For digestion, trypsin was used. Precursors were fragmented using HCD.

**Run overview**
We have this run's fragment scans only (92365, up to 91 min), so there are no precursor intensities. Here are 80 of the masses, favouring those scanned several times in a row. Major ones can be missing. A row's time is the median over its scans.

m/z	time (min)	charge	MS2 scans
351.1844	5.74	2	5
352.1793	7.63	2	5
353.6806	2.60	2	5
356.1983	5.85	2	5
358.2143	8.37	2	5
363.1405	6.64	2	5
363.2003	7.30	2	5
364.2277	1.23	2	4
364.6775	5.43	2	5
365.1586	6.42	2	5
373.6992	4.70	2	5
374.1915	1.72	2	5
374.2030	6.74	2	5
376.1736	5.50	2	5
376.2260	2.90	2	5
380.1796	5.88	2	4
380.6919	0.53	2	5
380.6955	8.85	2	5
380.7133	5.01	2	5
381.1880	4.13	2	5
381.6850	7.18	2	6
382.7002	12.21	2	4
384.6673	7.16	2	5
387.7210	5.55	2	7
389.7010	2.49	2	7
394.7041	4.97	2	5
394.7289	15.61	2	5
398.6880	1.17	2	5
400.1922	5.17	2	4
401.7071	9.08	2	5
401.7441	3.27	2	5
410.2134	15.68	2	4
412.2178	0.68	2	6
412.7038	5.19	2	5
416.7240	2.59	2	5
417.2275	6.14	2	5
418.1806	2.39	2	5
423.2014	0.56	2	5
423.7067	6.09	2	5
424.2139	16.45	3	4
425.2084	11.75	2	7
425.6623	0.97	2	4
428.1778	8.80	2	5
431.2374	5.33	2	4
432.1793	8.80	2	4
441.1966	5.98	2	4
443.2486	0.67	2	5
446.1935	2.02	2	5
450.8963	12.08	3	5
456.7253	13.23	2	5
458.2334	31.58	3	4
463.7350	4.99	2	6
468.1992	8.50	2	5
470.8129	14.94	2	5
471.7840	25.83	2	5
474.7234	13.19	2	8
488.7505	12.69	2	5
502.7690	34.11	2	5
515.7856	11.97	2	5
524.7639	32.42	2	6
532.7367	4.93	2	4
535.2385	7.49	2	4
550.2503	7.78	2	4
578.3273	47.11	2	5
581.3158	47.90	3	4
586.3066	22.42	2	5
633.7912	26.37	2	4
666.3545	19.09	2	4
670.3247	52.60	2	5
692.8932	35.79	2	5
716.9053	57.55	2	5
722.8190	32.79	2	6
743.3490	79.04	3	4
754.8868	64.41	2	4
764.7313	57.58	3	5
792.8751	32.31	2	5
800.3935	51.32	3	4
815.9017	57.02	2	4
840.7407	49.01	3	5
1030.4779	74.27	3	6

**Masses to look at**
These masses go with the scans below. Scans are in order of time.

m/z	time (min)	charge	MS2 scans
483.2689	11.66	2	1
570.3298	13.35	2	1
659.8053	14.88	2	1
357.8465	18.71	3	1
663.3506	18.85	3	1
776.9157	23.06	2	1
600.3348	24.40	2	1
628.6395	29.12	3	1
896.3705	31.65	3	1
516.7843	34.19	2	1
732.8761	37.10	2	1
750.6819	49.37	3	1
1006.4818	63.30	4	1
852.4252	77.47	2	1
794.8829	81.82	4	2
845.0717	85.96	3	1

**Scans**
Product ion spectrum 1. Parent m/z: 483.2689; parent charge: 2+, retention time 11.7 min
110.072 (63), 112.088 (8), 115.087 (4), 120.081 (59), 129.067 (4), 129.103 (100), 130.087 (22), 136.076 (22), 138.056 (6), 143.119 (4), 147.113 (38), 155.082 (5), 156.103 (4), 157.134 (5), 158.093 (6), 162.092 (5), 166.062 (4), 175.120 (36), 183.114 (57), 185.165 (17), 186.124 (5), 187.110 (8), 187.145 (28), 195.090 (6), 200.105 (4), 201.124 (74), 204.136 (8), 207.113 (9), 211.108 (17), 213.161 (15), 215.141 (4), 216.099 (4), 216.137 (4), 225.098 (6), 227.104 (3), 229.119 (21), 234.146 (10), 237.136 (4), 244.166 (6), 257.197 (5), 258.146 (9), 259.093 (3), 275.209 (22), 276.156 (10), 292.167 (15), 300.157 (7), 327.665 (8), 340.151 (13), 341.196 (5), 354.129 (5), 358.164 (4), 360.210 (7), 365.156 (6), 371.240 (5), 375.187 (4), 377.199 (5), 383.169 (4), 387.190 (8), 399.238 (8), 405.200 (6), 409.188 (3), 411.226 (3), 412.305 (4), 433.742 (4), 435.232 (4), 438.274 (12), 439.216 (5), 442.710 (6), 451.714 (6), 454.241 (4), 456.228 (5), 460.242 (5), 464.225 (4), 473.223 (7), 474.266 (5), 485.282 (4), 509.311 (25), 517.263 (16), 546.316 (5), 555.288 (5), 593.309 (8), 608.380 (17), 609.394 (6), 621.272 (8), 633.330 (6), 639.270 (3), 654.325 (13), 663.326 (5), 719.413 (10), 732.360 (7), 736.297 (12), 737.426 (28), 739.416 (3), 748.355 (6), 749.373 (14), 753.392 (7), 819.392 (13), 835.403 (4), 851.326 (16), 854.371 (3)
Interpreted peaks:
| m/z | ion |
|---|---|
| 147.113 | y1 +K |
| 275.209 | y2 +K |
| 438.274 | y3 +Y |
| 509.311 | y4 +A |
| 608.380 | y5 +V |
| 737.426 | y6 +E |
| 229.119 | b2 +EV |
| 358.164 | b3 +E |
| 129.103 | y1-H2O |
| 130.087 | y1-NH3 |
| 257.197 | y2-H2O |
| 719.413 | y6-H2O |
| 360.210 | y6-H2O 2+ |
| 211.108 | b2-H2O |
| 340.151 | b3-H2O |
| 439.216 | b4-H2O |
| 201.124 | a2 |
| 474.266 | precursor-H2O 2+ |
| 300.157 | int(EVA) |
| 136.076 | immonium Y |
Match: EVEVAYKK [0.99]

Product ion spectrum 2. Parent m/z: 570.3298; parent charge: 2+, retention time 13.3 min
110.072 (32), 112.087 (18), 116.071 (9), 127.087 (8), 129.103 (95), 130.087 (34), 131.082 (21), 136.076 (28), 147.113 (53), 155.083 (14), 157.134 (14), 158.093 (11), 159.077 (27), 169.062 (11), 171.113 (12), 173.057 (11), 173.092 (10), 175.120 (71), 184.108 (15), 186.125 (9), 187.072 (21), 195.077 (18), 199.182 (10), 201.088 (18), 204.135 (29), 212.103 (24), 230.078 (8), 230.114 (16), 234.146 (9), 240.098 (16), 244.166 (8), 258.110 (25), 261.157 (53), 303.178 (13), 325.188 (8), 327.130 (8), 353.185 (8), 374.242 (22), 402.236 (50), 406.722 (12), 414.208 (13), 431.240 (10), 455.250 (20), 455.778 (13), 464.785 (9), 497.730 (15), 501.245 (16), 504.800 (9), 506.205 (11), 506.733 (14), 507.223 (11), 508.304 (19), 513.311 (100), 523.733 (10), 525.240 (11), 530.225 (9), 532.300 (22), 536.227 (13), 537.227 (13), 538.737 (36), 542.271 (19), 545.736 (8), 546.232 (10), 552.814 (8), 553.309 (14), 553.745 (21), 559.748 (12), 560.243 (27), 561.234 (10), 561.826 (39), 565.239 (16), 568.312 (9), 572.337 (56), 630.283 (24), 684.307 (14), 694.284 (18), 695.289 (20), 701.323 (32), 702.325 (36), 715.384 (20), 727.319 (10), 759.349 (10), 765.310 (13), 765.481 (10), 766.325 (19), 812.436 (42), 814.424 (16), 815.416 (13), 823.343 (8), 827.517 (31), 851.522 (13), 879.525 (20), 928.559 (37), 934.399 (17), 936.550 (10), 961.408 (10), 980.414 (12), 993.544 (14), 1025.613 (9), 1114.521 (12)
Interpreted peaks:
| m/z | ion |
|---|---|
| 147.113 | y1 +K |
| 204.135 | y2 +G |
| 261.157 | y3 +G |
| 374.242 | y4 +L |
| 827.517 | y8 |
| 928.559 | y9 +T |
| 464.785 | y9 2+ |
| 1025.613 | y10 +P |
| 513.311 | y10 2+ |
| 212.103 | b2 +NP |
| 993.544 | b10 |
| 129.103 | y1-H2O |
| 130.087 | y1-NH3 |
| 186.125 | y2-H2O |
| 455.778 | y9-H2O 2+ |
| 504.800 | y10-NH3 2+ |
| 195.077 | b2-NH3 |
| 184.108 | a2 |
| 553.309 | int(PTTRP) |
| 112.087 | immonium R-NH3 |
Match: NPTTRPVLGGK [0.99]

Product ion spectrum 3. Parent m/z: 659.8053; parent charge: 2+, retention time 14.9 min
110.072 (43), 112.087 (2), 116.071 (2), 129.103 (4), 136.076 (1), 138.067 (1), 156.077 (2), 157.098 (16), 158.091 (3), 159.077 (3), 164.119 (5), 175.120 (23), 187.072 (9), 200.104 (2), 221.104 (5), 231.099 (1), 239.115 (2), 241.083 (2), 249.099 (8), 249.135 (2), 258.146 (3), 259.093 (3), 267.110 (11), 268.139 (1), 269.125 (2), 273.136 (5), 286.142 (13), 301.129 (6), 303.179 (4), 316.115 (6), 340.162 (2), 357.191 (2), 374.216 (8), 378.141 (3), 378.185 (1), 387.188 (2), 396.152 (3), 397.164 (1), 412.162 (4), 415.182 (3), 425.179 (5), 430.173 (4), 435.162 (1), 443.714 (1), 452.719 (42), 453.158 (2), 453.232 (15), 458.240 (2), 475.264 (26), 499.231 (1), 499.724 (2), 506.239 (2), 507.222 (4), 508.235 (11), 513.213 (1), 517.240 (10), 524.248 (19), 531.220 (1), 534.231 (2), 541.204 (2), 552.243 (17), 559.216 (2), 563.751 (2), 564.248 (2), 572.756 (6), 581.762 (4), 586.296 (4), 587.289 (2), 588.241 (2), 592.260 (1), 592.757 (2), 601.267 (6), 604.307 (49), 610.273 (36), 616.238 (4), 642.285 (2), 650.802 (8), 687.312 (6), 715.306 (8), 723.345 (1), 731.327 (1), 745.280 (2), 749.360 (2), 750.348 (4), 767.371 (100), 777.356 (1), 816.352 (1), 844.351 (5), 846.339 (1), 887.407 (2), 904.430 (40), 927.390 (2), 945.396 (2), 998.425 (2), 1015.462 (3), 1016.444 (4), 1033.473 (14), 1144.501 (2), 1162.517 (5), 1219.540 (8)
Interpreted peaks:
| m/z | ion |
|---|---|
| 175.120 | y1 +R |
| 303.179 | y2 +Q |
| 374.216 | y3 +A |
| 475.264 | y4 +T |
| 604.307 | y5 +E |
| 767.371 | y6 +Y |
| 904.430 | y7 +H |
| 452.719 | y7 2+ |
| 1033.473 | y8 +E |
| 517.240 | y8 2+ |
| 1162.517 | y9 +E |
| 581.762 | y9 2+ |
| 1219.540 | y10 +G |
| 610.273 | y10 2+ |
| 157.098 | b2 +VG |
| 286.142 | b3 +E |
| 415.182 | b4 +E |
| 552.243 | b5 +H |
| 715.306 | b6 +Y |
| 844.351 | b7 +E |
| 945.396 | b8 +T |
| 1016.444 | b9 +A |
| 1144.501 | b10 +Q |
| 572.756 | b10 2+ |
| 158.091 | y1-NH3 |
| 357.191 | y3-NH3 |
| 458.240 | y4-NH3 |
| 586.296 | y5-H2O |
| 749.360 | y6-H2O |
| 750.348 | y6-NH3 |
| 887.407 | y7-NH3 |
| 443.714 | y7-H2O 2+ |
| 1015.462 | y8-H2O |
| 508.235 | y8-H2O 2+ |
| 601.267 | y10-H2O 2+ |
| 534.231 | b5-H2O |
| 927.390 | b8-H2O |
| 998.425 | b9-H2O |
| 563.751 | b10-H2O 2+ |
| 129.103 | a2 |
| 258.146 | a3 |
| 387.188 | a4 |
| 524.248 | a5 |
| 687.312 | a6 |
| 816.352 | a7 |
| 650.802 | precursor-H2O 2+ |
| 159.077 | int(GE-CO) |
| 187.072 | int(GE) |
| 200.104 | int(AQ) |
| 231.099 | int(ET) |
| 239.115 | int(EH-CO) |
| 241.083 | int(EE-H2O) |
| 249.099 | int(EH-H2O) |
| 259.093 | int(EE) |
| 267.110 | int(EH) |
| 273.136 | int(HY-CO) |
| 301.129 | int(HY) |
| 316.115 | int(GEE) |
| 378.141 | int(EEH-H2O) |
| 396.152 | int(EEH) |
| 412.162 | int(EHY-H2O) |
| 430.173 | int(EHY) |
| 531.220 | int(HYET) |
| 559.216 | int(EEHY) |
| 110.072 | immonium H |
| 112.087 | immonium R-NH3 |
| 136.076 | immonium Y |
Match: VGEEHYETAQR [0.99]

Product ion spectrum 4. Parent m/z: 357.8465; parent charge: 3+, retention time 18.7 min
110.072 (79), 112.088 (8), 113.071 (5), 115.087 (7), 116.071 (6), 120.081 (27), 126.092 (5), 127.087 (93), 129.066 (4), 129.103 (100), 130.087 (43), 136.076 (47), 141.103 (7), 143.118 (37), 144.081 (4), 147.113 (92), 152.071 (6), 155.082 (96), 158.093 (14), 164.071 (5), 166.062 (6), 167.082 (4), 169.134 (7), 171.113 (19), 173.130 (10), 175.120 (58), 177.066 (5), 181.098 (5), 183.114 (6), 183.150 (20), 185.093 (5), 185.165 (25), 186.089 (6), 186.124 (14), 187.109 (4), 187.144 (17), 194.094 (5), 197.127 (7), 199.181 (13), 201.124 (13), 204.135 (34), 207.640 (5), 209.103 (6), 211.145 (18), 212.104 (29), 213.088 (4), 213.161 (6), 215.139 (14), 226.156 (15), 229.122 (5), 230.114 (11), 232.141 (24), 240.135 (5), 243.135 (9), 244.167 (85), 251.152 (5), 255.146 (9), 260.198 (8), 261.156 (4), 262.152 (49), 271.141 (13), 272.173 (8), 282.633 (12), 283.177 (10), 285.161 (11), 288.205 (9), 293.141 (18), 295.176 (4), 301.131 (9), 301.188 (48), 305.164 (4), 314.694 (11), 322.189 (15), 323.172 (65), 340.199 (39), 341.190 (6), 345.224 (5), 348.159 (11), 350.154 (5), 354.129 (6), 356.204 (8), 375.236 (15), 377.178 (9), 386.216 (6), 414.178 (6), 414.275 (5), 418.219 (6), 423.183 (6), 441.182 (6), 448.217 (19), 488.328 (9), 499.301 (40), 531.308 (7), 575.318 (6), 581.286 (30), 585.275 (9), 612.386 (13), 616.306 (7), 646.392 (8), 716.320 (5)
Interpreted peaks:
| m/z | ion |
|---|---|
| 175.120 | y1 +R |
| 262.152 | y2 +S |
| 377.178 | y3 +N[Deamidated] |
| 448.217 | y4 +A |
| 585.275 | y5 +H |
| 293.141 | y5 2+ |
| 716.320 | y6 +M |
| 423.183 | y7 2+ +E |
| 158.093 | y1-NH3 |
| 414.178 | y7-H2O 2+ |
| 199.181 | a2 |
| 110.072 | immonium H |
| 112.088 | immonium R-NH3 |
Match: LLEMHAN[Deamidated]SR [0.95]

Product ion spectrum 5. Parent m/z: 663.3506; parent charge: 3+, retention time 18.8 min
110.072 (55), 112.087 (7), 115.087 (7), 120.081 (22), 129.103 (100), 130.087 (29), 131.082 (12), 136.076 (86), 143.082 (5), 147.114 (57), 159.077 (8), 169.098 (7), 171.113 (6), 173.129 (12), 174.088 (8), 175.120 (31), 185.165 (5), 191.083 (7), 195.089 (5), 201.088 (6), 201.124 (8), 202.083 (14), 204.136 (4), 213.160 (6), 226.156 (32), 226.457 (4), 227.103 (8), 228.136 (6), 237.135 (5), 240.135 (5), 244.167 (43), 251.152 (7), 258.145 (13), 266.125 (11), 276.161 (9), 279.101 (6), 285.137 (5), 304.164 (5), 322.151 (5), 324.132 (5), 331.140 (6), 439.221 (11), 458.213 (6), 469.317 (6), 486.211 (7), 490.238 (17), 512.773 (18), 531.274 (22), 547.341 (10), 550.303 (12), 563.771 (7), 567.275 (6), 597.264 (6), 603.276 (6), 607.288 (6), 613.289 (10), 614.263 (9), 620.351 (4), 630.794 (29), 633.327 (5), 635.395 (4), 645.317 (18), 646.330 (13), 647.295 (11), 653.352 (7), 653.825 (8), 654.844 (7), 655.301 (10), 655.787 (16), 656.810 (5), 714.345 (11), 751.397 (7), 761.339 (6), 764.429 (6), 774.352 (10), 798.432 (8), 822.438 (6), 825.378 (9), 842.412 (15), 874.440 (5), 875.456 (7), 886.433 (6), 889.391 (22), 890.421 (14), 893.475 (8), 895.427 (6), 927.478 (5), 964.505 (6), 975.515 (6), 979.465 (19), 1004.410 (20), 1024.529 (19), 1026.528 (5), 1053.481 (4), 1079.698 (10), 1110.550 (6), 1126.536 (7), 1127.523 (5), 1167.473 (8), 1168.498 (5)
Interpreted peaks:
| m/z | ion |
|---|---|
| 147.114 | y1 +K |
| 244.167 | y2 +P |
| 469.317 | y4 +PK |
| 798.432 | y7 +EEA |
| 927.478 | y8 +E |
| 1024.529 | y9 +P |
| 512.773 | y9 2+ |
| 143.082 | b2 +AA |
| 240.135 | b3 +P |
| 764.429 | b8 |
| 893.475 | b9 +E |
| 964.505 | b10 +A |
| 129.103 | y1-H2O |
| 130.087 | y1-NH3 |
| 226.156 | y2-H2O |
| 653.825 | y12-NH3 2+ |
| 875.456 | b9-H2O |
| 115.087 | a2 |
Match: AAPKPAEVEAPEEEAPKPK [0.99]

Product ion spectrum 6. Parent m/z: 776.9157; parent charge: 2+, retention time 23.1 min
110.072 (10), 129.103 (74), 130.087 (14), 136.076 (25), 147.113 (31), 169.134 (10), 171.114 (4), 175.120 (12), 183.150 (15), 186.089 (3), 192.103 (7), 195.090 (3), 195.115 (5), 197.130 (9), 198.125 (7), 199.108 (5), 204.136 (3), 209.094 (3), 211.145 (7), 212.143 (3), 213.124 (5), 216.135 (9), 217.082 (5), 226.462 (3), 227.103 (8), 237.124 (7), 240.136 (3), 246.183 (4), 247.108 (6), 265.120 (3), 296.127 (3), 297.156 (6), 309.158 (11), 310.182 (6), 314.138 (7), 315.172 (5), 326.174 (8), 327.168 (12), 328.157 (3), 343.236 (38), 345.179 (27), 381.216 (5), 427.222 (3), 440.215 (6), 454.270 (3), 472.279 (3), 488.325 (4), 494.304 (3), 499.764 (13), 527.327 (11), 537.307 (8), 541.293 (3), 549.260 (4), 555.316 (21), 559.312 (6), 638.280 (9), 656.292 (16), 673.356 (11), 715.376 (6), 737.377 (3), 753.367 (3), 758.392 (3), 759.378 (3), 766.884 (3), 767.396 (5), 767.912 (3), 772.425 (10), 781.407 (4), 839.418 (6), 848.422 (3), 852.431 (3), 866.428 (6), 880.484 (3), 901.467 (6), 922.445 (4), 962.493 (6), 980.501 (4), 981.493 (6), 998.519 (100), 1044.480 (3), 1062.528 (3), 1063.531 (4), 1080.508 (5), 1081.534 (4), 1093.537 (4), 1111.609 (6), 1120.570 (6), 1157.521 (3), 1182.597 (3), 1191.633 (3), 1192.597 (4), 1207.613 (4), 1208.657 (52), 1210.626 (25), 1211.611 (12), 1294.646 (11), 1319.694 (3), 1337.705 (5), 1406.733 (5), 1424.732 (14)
Interpreted peaks:
| m/z | ion |
|---|---|
| 147.113 | y1 +K |
| 246.183 | y2 +V |
| 343.236 | y3 +P |
| 472.279 | y4 +E |
| 559.312 | y5 +S |
| 673.356 | y6 +N |
| 772.425 | y7 +V |
| 901.467 | y8 +E |
| 998.519 | y9 +P |
| 499.764 | y9 2+ |
| 1111.609 | y10 +I |
| 1208.657 | y11 +P |
| 1337.705 | y12 +E |
| 1424.732 | y13 +S |
| 216.135 | b2 +KS |
| 345.179 | b3 +E |
| 555.316 | b5 +PI |
| 781.407 | b7 +PE |
| 880.484 | b8 +V |
| 1406.733 | b13 |
| 129.103 | y1-H2O |
| 130.087 | y1-NH3 |
| 454.270 | y4-H2O |
| 980.501 | y9-H2O |
| 981.493 | y9-NH3 |
| 1191.633 | y11-NH3 |
| 1319.694 | y12-H2O |
| 198.125 | b2-H2O |
| 199.108 | b2-NH3 |
| 327.168 | b3-H2O |
| 537.307 | b5-H2O |
| 1192.597 | b11-H2O |
| 767.912 | precursor-H2O 2+ |
| 169.134 | int(PV-CO) |
| 183.150 | int(PI-CO) |
| 197.130 | int(PV) |
| 209.094 | int(EP-H2O) |
| 211.145 | int(PI) |
| 217.082 | int(SE) |
| 227.103 | int(EP) |
| 296.127 | int(SEP-H2O) |
| 314.138 | int(SEP) |
| 326.174 | int(PEV) |
| 427.222 | int(SEPI) |
| 440.215 | int(PEVN) |
| 656.292 | int(PEVNSE) |
Match: KSEPIPEVNSEPVK [0.99]

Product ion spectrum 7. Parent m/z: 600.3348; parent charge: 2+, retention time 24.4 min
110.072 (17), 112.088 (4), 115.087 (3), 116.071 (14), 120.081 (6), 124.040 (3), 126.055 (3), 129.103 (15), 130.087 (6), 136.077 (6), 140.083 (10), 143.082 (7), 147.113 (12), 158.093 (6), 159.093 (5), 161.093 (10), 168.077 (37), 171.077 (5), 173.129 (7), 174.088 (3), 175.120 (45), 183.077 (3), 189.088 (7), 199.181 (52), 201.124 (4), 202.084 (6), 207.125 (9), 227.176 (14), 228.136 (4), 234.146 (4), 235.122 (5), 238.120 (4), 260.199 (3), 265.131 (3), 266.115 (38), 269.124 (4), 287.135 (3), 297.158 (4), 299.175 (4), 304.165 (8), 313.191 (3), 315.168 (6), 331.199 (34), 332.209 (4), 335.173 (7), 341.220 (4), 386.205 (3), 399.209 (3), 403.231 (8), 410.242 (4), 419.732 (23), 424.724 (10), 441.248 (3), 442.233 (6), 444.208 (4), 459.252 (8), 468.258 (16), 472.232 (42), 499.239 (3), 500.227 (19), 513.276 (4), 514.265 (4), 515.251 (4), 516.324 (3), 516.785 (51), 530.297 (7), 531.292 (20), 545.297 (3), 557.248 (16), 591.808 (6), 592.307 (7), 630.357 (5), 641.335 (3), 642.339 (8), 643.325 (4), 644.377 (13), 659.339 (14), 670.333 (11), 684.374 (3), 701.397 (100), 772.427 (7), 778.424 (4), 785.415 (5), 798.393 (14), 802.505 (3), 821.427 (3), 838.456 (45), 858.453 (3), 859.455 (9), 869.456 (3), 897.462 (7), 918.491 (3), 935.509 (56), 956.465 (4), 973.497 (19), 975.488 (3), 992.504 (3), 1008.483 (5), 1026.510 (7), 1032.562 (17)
Interpreted peaks:
| m/z | ion |
|---|---|
| 147.113 | y1 +K |
| 234.146 | y2 +S |
| 331.199 | y3 +P |
| 459.252 | y4 +Q |
| 530.297 | y5 +A |
| 659.339 | y6 +E |
| 772.427 | y7 +I |
| 859.455 | y8 +S |
| 973.497 | y9 +N |
| 227.176 | b2 +LI |
| 341.220 | b3 +N |
| 129.103 | y1-H2O |
| 130.087 | y1-NH3 |
| 313.191 | y3-H2O |
| 441.248 | y4-H2O |
| 442.233 | y4-NH3 |
| 513.276 | y5-NH3 |
| 641.335 | y6-H2O |
| 956.465 | y9-NH3 |
| 410.242 | b4-H2O |
| 199.181 | a2 |
Match: LINSIEAQPSK [0.99]

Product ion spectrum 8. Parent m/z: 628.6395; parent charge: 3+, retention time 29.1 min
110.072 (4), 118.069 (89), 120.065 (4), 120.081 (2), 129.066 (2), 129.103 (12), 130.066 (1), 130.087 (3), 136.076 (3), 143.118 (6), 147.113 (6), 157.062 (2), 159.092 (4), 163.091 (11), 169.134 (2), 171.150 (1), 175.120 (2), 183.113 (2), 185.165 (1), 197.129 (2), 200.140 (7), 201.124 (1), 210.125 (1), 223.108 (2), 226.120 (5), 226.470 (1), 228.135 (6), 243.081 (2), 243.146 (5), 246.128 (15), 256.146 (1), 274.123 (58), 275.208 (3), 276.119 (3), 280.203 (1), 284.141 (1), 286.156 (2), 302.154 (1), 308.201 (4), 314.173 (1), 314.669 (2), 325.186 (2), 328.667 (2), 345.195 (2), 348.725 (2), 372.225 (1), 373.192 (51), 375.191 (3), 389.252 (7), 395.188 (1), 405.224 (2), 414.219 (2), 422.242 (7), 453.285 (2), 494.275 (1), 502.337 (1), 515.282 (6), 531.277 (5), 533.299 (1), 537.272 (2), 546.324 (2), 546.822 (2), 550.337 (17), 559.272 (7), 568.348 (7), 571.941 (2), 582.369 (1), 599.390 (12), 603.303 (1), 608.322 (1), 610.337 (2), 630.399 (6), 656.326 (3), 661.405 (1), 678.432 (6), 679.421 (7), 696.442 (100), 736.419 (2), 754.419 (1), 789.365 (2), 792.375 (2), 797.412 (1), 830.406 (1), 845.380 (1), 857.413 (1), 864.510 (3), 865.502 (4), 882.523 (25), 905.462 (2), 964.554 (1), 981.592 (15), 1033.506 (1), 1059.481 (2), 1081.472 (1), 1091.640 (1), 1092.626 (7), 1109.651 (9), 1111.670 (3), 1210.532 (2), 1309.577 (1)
Interpreted peaks:
| m/z | ion |
|---|---|
| 175.120 | y1 +R |
| 603.303 | y5 |
| 302.154 | y5 2+ |
| 789.365 | y7 +GE |
| 395.188 | y7 2+ |
| 1081.472 | y9 +YE |
| 1210.532 | y10 +E |
| 1309.577 | y11 +V |
| 857.413 | y15 2+ |
| 571.941 | y15 3+ |
| 143.118 | a2 |
| 110.072 | immonium H |
| 120.081 | immonium F |
| 136.076 | immonium Y |
Match: GLPVAHVEYEGESHGFR [0.90]

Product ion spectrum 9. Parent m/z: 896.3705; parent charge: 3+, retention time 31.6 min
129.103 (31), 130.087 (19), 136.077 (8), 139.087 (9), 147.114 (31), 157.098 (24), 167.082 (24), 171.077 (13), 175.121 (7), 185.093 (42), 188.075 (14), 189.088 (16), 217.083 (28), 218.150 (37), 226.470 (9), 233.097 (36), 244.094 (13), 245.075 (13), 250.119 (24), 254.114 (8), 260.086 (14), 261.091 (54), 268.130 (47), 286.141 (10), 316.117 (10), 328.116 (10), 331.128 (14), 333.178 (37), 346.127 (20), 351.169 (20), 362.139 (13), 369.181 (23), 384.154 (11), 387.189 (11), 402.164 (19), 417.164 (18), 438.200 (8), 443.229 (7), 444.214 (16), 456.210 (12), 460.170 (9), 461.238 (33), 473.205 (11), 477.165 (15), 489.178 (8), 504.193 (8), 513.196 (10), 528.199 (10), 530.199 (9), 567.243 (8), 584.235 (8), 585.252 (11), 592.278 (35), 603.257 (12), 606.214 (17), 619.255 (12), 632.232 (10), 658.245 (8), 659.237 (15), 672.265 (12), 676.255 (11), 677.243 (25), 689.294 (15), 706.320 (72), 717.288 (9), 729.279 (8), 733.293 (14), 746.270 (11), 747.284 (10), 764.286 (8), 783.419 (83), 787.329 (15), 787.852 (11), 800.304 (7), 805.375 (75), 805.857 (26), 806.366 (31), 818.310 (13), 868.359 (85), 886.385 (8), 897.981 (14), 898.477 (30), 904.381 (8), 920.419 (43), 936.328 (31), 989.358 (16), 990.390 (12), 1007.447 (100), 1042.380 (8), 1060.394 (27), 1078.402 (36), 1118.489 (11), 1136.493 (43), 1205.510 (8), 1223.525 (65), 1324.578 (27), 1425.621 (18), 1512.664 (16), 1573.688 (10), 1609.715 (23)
Interpreted peaks:
| m/z | ion |
|---|---|
| 147.114 | y1 +K |
| 218.150 | y2 +A |
| 333.178 | y3 +D |
| 461.238 | y4 +Q |
| 592.278 | y5 +M |
| 706.320 | y6 +N |
| 920.419 | y8 +DV |
| 1007.447 | y9 +S |
| 1136.493 | y10 +E |
| 1223.525 | y11 +S |
| 1324.578 | y12 +T |
| 1425.621 | y13 +T |
| 1609.715 | y15 +AP[Oxidation] |
| 261.091 | b2 +ME |
| 362.139 | b3 +T |
| 477.165 | b4 +D |
| 606.214 | b5 +E |
| 677.243 | b6 +A |
| 764.286 | b7 +S |
| 936.328 | b9 +GD |
| 1078.402 | b11 +AA |
| 129.103 | y1-H2O |
| 130.087 | y1-NH3 |
| 443.229 | y4-H2O |
| 444.214 | y4-NH3 |
| 689.294 | y6-NH3 |
| 1118.489 | y10-H2O |
| 1205.510 | y11-H2O |
| 603.257 | y11-H2O 2+ |
| 659.237 | b6-H2O |
| 746.270 | b7-H2O |
| 989.358 | b10-H2O |
| 1060.394 | b11-H2O |
| 233.097 | a2 |
| 157.098 | int(AP[Oxidation]-CO) |
| 171.077 | int(TS-H2O) |
| 185.093 | int(AP[Oxidation]) |
| 189.088 | int(TS) |
| 217.083 | int(TD) |
| 244.094 | int(QD) |
| 245.075 | int(DE) |
| 268.130 | int(AP[Oxidation]T-H2O) |
| 286.141 | int(AP[Oxidation]T) |
| 316.117 | int(DEA) |
| 328.116 | int(ETD-H2O) |
| 331.128 | int(ASGD) |
| 346.127 | int(ETD) |
| 387.189 | int(AP[Oxidation]TT) |
| 417.164 | int(TDEA) |
| 489.178 | int(NMQD) |
| 619.255 | int(P[Oxidation]TTSES) |
Match: METDEASGDAAAP[Oxidation]TTSESDVNMQDAK [0.99]

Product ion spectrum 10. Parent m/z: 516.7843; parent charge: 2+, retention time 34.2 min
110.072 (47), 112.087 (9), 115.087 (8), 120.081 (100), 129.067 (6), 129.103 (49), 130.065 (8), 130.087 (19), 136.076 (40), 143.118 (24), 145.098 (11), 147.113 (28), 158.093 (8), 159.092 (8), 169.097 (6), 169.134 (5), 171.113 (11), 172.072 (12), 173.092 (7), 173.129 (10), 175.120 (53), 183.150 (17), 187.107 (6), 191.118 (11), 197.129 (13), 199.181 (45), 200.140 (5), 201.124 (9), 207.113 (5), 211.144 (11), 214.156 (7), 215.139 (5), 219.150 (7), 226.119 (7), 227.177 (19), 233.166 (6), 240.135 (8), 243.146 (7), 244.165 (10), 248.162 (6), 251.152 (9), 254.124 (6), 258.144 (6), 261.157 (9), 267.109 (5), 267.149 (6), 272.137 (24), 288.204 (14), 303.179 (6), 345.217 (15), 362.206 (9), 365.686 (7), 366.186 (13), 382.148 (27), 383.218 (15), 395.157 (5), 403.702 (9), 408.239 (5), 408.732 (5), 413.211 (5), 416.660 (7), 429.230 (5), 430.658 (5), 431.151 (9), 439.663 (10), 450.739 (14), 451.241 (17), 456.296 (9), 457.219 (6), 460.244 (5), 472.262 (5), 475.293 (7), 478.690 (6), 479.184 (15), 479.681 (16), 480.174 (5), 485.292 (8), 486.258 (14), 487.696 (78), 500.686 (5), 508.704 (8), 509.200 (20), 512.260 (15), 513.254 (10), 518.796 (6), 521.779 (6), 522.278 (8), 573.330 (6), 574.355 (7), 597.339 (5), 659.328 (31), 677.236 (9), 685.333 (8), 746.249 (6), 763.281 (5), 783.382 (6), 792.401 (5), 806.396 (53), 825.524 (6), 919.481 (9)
Interpreted peaks:
| m/z | ion |
|---|---|
| 175.120 | y1 +R |
| 383.218 | y3 +HA |
| 512.260 | y4 +E |
| 659.328 | y5 +F |
| 806.396 | y6 +F |
| 403.702 | y6 2+ |
| 919.481 | y7 +L |
| 460.244 | y7 2+ |
| 227.177 | b2 +LL |
| 158.093 | y1-NH3 |
| 366.186 | y3-NH3 |
| 451.241 | y7-H2O 2+ |
| 199.181 | a2 |
| 110.072 | immonium H |
| 112.087 | immonium R-NH3 |
| 120.081 | immonium F |
Match: LLFFEHAR [0.99]

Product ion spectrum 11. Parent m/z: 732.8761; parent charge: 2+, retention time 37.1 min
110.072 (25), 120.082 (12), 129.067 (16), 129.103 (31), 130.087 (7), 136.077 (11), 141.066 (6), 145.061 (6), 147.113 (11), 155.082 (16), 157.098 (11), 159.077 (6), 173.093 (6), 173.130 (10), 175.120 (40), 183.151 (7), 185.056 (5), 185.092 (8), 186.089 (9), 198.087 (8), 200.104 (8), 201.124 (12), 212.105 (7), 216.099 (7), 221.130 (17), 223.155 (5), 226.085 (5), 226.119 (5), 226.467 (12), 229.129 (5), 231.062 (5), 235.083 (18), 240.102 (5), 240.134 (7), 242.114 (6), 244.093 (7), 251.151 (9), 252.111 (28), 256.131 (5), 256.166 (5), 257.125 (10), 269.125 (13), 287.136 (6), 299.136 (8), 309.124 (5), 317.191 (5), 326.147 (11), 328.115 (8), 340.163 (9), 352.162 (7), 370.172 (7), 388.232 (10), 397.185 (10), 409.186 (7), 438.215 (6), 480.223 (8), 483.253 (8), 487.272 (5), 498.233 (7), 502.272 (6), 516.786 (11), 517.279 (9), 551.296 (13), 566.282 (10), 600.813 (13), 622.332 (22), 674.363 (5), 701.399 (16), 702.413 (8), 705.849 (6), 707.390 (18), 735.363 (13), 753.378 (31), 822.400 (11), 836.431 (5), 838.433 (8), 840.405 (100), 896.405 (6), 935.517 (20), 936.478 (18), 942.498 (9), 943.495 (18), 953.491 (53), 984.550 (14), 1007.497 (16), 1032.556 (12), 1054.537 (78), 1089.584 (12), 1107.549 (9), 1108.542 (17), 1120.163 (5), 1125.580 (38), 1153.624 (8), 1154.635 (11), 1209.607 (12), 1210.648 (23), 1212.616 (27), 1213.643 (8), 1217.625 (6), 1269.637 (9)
Interpreted peaks:
| m/z | ion |
|---|---|
| 175.120 | y1 +R |
| 707.390 | y7 |
| 1007.497 | y10 +ANN[Deamidated] |
| 1108.542 | y11 +T |
| 1209.607 | y12 +T |
| 157.098 | b2 +GV |
| 256.166 | b3 +V |
| 129.103 | a2 |
| 120.082 | immonium F |
Match: GVVTTANN[Deamidated]GGFASIR [0.85]; something unlisted [0.15]

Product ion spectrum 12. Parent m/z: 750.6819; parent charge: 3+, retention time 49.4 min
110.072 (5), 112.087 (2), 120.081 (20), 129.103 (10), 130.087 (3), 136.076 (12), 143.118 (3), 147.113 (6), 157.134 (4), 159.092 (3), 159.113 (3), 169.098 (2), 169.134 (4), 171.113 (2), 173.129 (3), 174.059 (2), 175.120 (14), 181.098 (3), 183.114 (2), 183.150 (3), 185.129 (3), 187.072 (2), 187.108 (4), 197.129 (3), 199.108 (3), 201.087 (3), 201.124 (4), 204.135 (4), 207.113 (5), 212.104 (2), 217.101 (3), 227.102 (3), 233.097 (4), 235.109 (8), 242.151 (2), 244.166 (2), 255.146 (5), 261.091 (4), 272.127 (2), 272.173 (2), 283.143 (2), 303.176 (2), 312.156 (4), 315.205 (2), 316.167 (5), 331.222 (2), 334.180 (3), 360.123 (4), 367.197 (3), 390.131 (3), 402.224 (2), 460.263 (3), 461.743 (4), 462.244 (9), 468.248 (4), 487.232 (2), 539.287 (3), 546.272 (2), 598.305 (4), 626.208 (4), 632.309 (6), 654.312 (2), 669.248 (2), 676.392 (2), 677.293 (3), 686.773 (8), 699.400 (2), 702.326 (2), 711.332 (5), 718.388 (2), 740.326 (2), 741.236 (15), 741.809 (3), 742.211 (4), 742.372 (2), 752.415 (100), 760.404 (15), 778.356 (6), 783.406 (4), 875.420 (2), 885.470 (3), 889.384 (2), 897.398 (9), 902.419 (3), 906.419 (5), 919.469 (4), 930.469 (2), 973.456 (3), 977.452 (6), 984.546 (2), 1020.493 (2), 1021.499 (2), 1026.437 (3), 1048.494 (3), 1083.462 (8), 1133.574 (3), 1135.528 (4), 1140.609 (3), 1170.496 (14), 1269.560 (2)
Interpreted peaks:
| m/z | ion |
|---|---|
| 175.120 | y1 +R |
| 303.176 | y2 +Q |
| 546.272 | y4 +NE |
| 677.293 | y5 +M |
| 778.356 | y6 +T |
| 906.419 | y7 +Q |
| 977.452 | y8 +A |
| 1048.494 | y9 +A |
| 1135.528 | y10 +S |
| 201.124 | b2 +LS |
| 702.326 | b7 |
| 902.419 | b9 +AE |
| 973.456 | b10 +A |
| 889.384 | y7-NH3 |
| 183.114 | b2-H2O |
| 312.156 | b3-H2O |
| 173.129 | a2 |
| 112.087 | immonium R-NH3 |
Match: LSETAEAAEAAASAAQTMNEQR [0.90]

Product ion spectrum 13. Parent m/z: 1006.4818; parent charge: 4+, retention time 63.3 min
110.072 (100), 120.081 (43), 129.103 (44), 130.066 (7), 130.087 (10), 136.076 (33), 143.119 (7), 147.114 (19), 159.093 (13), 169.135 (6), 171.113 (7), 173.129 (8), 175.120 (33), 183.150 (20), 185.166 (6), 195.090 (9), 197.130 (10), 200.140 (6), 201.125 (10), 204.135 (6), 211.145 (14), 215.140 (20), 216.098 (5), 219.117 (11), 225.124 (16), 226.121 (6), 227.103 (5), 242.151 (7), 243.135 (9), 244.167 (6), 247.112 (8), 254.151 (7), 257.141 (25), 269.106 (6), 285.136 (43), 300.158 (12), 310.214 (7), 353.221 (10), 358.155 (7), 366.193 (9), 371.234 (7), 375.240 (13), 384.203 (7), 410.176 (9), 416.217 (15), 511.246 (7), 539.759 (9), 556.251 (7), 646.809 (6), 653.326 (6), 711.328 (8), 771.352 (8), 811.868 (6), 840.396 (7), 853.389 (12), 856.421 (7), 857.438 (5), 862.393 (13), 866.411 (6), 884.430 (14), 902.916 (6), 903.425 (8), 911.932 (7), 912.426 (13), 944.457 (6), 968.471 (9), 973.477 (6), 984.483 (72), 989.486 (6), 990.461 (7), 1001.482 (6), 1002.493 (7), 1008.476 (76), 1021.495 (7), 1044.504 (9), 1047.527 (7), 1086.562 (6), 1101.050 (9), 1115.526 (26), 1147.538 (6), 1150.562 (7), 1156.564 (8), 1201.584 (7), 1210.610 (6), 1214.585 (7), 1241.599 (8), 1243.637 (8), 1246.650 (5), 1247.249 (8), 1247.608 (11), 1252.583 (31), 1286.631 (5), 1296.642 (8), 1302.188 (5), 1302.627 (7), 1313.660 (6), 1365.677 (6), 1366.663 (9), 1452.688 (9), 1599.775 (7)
Interpreted peaks:
| m/z | ion |
|---|---|
| 175.120 | y1 +R |
| 375.240 | y3 +SL |
| 653.326 | y5 +YD |
| 984.483 | y8 +PAY |
| 1115.526 | y9 +M |
| 1252.583 | y10 +H |
| 1365.677 | y11 +I |
| 1452.688 | y12 +S |
| 1599.775 | y13 +F |
| 1044.504 | y18 2+ |
| 1101.050 | y19 2+ +I |
| 1150.562 | y20 2+ +V |
| 1001.482 | y27 3+ |
| 1156.564 | y32 3+ |
| 285.136 | b2 +HF |
| 384.203 | b3 +V |
| 556.251 | b5 +GD |
| 771.352 | b8 +GGT |
| 884.430 | b9 +L |
| 1021.495 | b10 +H |
| 511.246 | b10 2+ |
| 539.759 | b11 2+ +G |
| 646.809 | b13 2+ +VD |
| 711.328 | b14 2+ +E |
| 811.868 | b16 2+ +SN |
| 862.393 | b17 2+ +T |
| 911.932 | b18 2+ +V |
| 968.471 | b19 2+ +I |
| 366.193 | b3-H2O |
| 866.411 | b9-H2O |
| 853.389 | b17-H2O 2+ |
| 902.916 | b18-H2O 2+ |
| 903.425 | b18-NH3 2+ |
| 1147.538 | b23-NH3 2+ |
| 257.141 | a2 |
| 173.129 | int(TV-CO) |
| 195.090 | int(HG) |
| 197.130 | int(TL-H2O) |
| 201.125 | int(TV) |
| 215.140 | int(TL) |
| 216.098 | int(NT) |
| 269.106 | int(HM) |
| 110.072 | immonium H |
| 120.081 | immonium F |
| 136.076 | immonium Y |
| 912.426 | b18 2+ iso1 |
Match: HFVGDGGTLHGVDESNTVISSNSLFSIHMPAYYDSLR [0.99]

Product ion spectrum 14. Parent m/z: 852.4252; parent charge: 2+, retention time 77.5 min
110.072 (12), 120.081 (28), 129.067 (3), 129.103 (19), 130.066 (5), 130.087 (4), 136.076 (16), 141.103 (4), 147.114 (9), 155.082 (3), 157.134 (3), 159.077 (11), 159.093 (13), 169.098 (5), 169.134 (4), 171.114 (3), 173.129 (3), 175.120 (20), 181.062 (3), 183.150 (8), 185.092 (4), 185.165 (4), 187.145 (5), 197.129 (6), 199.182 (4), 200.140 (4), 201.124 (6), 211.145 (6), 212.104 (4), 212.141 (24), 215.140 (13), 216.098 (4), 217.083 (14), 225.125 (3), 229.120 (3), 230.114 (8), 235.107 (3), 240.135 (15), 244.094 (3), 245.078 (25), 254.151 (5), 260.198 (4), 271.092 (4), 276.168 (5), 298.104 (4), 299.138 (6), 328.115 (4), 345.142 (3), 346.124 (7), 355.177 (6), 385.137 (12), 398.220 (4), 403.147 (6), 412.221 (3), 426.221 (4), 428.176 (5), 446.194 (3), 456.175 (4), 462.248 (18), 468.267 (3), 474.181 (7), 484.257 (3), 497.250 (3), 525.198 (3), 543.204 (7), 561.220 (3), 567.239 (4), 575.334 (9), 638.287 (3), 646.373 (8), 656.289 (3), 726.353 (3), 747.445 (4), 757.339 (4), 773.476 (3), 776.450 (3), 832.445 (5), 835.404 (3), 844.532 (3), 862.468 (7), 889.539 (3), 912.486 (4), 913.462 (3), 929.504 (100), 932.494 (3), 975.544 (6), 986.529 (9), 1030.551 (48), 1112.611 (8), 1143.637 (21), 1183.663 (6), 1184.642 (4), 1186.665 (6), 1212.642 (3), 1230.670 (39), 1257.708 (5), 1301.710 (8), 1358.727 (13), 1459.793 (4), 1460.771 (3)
Interpreted peaks:
| m/z | ion |
|---|---|
| 175.120 | y1 +R |
| 276.168 | y2 +T |
| 462.248 | y3 +W |
| 575.334 | y4 +I |
| 646.373 | y5 +A |
| 832.445 | y6 +W |
| 929.504 | y7 +P |
| 1030.551 | y8 +T |
| 1143.637 | y9 +L |
| 1230.670 | y10 +S |
| 1301.710 | y11 +A |
| 1358.727 | y12 +G |
| 245.078 | b2 +DE |
| 346.124 | b3 +T |
| 403.147 | b4 +G |
| 474.181 | b5 +A |
| 561.220 | b6 +S |
| 912.486 | y7-NH3 |
| 328.115 | b3-H2O |
| 385.137 | b4-H2O |
| 456.175 | b5-H2O |
| 543.204 | b6-H2O |
| 656.289 | b7-H2O |
| 757.339 | b8-H2O |
| 217.083 | a2 |
| 446.194 | a5 |
| 129.067 | int(GA) |
| 159.077 | int(TG) |
| 173.129 | int(SL-CO) |
| 187.145 | int(LT-CO) |
| 197.129 | int(LT-H2O) |
| 201.124 | int(SL) |
| 212.104 | int(TGA-H2O) |
| 215.140 | int(LT) |
| 216.098 | int(GAS) |
| 230.114 | int(TGA) |
| 355.177 | int(PWA) |
| 159.093 | immonium W |
Match: DETGASLTPWAIWTR [0.99]

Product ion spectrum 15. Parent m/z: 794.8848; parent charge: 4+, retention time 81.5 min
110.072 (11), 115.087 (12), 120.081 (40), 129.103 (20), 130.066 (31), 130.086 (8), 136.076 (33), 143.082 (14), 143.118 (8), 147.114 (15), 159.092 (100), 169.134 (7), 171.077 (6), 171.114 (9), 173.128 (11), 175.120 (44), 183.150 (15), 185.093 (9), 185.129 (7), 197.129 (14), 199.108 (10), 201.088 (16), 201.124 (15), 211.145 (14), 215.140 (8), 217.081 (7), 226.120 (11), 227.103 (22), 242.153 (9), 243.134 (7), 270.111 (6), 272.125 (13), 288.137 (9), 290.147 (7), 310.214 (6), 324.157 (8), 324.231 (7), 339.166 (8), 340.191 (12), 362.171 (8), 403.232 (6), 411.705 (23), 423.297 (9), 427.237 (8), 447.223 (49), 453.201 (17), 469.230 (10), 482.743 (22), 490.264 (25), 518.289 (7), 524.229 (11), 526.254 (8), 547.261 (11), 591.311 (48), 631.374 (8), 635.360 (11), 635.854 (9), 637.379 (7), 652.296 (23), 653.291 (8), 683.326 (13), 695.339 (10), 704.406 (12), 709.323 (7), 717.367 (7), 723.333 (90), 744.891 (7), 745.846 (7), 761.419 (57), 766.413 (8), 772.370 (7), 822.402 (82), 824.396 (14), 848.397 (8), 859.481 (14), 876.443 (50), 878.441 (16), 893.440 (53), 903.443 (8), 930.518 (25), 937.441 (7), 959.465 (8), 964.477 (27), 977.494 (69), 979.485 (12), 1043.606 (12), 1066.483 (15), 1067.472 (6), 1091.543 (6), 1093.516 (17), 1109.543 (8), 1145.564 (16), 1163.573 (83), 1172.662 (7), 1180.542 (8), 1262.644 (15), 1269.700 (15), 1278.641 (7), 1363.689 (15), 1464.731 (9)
Interpreted peaks:
| m/z | ion |
|---|---|
| 175.120 | y1 +R |
| 290.147 | y2 +D |
| 403.232 | y3 +L |
| 490.264 | y4 +S |
| 591.311 | y5 +T |
| 761.419 | y7 +GL |
| 876.443 | y8 +D |
| 977.494 | y9 +T |
| 1163.573 | y10 +W |
| 1262.644 | y11 +V |
| 1363.689 | y12 +T |
| 1464.731 | y13 +T |
| 324.157 | b3 +PPE |
| 453.201 | b4 +E |
| 652.296 | b7 +AGA |
| 723.333 | b8 +A |
| 822.402 | b9 +V |
| 893.440 | b10 +A |
| 964.477 | b11 +A |
| 1093.516 | b12 +E |
| 1180.542 | b13 +S |
| 1145.564 | y10-H2O |
| 695.339 | a8 |
| 115.087 | int(AA-CO) |
| 143.082 | int(AA) |
| 143.118 | int(AV-CO) |
| 171.114 | int(AV) |
| 173.128 | int(TV-CO) |
| 197.129 | int(LT-H2O) |
| 199.108 | int(PE-CO) |
| 201.088 | int(EA) |
| 201.124 | int(TV) |
| 215.140 | int(LT) |
| 217.081 | int(ES) |
| 227.103 | int(PE) |
| 242.153 | int(AAV) |
| 272.125 | int(AAE) |
| 288.137 | int(TW) |
| 159.092 | immonium W |
Match: PPEEAGAAVAAESSTGTWTTVWTDGLTSLDR [0.99]

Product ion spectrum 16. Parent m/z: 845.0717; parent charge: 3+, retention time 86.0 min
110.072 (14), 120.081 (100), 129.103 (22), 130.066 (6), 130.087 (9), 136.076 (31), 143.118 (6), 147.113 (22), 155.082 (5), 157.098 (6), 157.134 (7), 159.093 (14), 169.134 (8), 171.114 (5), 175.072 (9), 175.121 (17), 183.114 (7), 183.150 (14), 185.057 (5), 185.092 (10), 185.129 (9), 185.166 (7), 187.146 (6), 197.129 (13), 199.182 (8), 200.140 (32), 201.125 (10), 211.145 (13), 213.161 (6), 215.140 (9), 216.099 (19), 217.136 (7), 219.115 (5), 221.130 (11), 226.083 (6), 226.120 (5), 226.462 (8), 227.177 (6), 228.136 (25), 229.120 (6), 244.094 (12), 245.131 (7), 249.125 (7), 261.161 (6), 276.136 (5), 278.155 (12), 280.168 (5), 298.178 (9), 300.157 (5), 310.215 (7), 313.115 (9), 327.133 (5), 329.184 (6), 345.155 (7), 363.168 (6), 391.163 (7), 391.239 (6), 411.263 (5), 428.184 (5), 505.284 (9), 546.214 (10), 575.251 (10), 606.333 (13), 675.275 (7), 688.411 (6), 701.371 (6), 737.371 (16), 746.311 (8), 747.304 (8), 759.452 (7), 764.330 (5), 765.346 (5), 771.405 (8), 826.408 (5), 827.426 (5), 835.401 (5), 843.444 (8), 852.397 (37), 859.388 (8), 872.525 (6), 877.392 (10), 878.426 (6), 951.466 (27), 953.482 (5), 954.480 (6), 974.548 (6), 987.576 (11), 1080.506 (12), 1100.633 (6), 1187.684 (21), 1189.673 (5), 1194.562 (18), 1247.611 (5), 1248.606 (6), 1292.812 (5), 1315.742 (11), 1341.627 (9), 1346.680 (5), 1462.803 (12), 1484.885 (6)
Interpreted peaks:
| m/z | ion |
|---|---|
| 147.113 | y1 +K |
| 278.155 | y2 +M |
| 391.239 | y3 +L |
| 505.284 | y4 +N |
| 606.333 | y5 +T |
| 737.371 | y6 +M |
| 852.397 | y7 +D |
| 951.466 | y8 +V |
| 1080.506 | y9 +E |
| 1194.562 | y10 +N |
| 1341.627 | y11 +F |
| 546.214 | b5 |
| 764.330 | b7 +FA |
| 129.103 | y1-H2O |
| 130.087 | y1-NH3 |
| 185.057 | b2-H2O |
| 313.115 | b3-H2O |
| 675.275 | b6-H2O |
| 746.311 | b7-H2O |
| 747.304 | b7-NH3 |
| 859.388 | b8-H2O |
| 175.072 | a2 |
| 329.184 | int(TNL) |
| 345.155 | int(NTF-H2O) |
| 363.168 | int(NTF) |
| 391.163 | int(FNE) |
| 120.081 | immonium F |
Match: DSQNTFALLTTFNEVDMTNLMK [0.99]

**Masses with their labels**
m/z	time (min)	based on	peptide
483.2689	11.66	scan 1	EVEVAYKK
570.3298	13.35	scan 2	NPTTRPVLGGK
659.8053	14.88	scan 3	VGEEHYETAQR
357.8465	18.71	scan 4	LLEMHAN[Deamidated]SR
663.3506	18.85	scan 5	AAPKPAEVEAPEEEAPKPK
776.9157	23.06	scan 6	KSEPIPEVNSEPVK
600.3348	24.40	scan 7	LINSIEAQPSK
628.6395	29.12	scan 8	GLPVAHVEYEGESHGFR
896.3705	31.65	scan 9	METDEASGDAAAP[Oxidation]TTSESDVNMQDAK
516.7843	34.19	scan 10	LLFFEHAR
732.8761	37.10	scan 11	GVVTTANN[Deamidated]GGFASIR
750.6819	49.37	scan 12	LSETAEAAEAAASAAQTMNEQR
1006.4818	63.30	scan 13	HFVGDGGTLHGVDESNTVISSNSLFSIHMPAYYDSLR
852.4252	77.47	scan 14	DETGASLTPWAIWTR
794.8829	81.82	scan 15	PPEEAGAAVAAESSTGTWTTVWTDGLTSLDR
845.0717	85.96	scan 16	DSQNTFALLTTFNEVDMTNLMK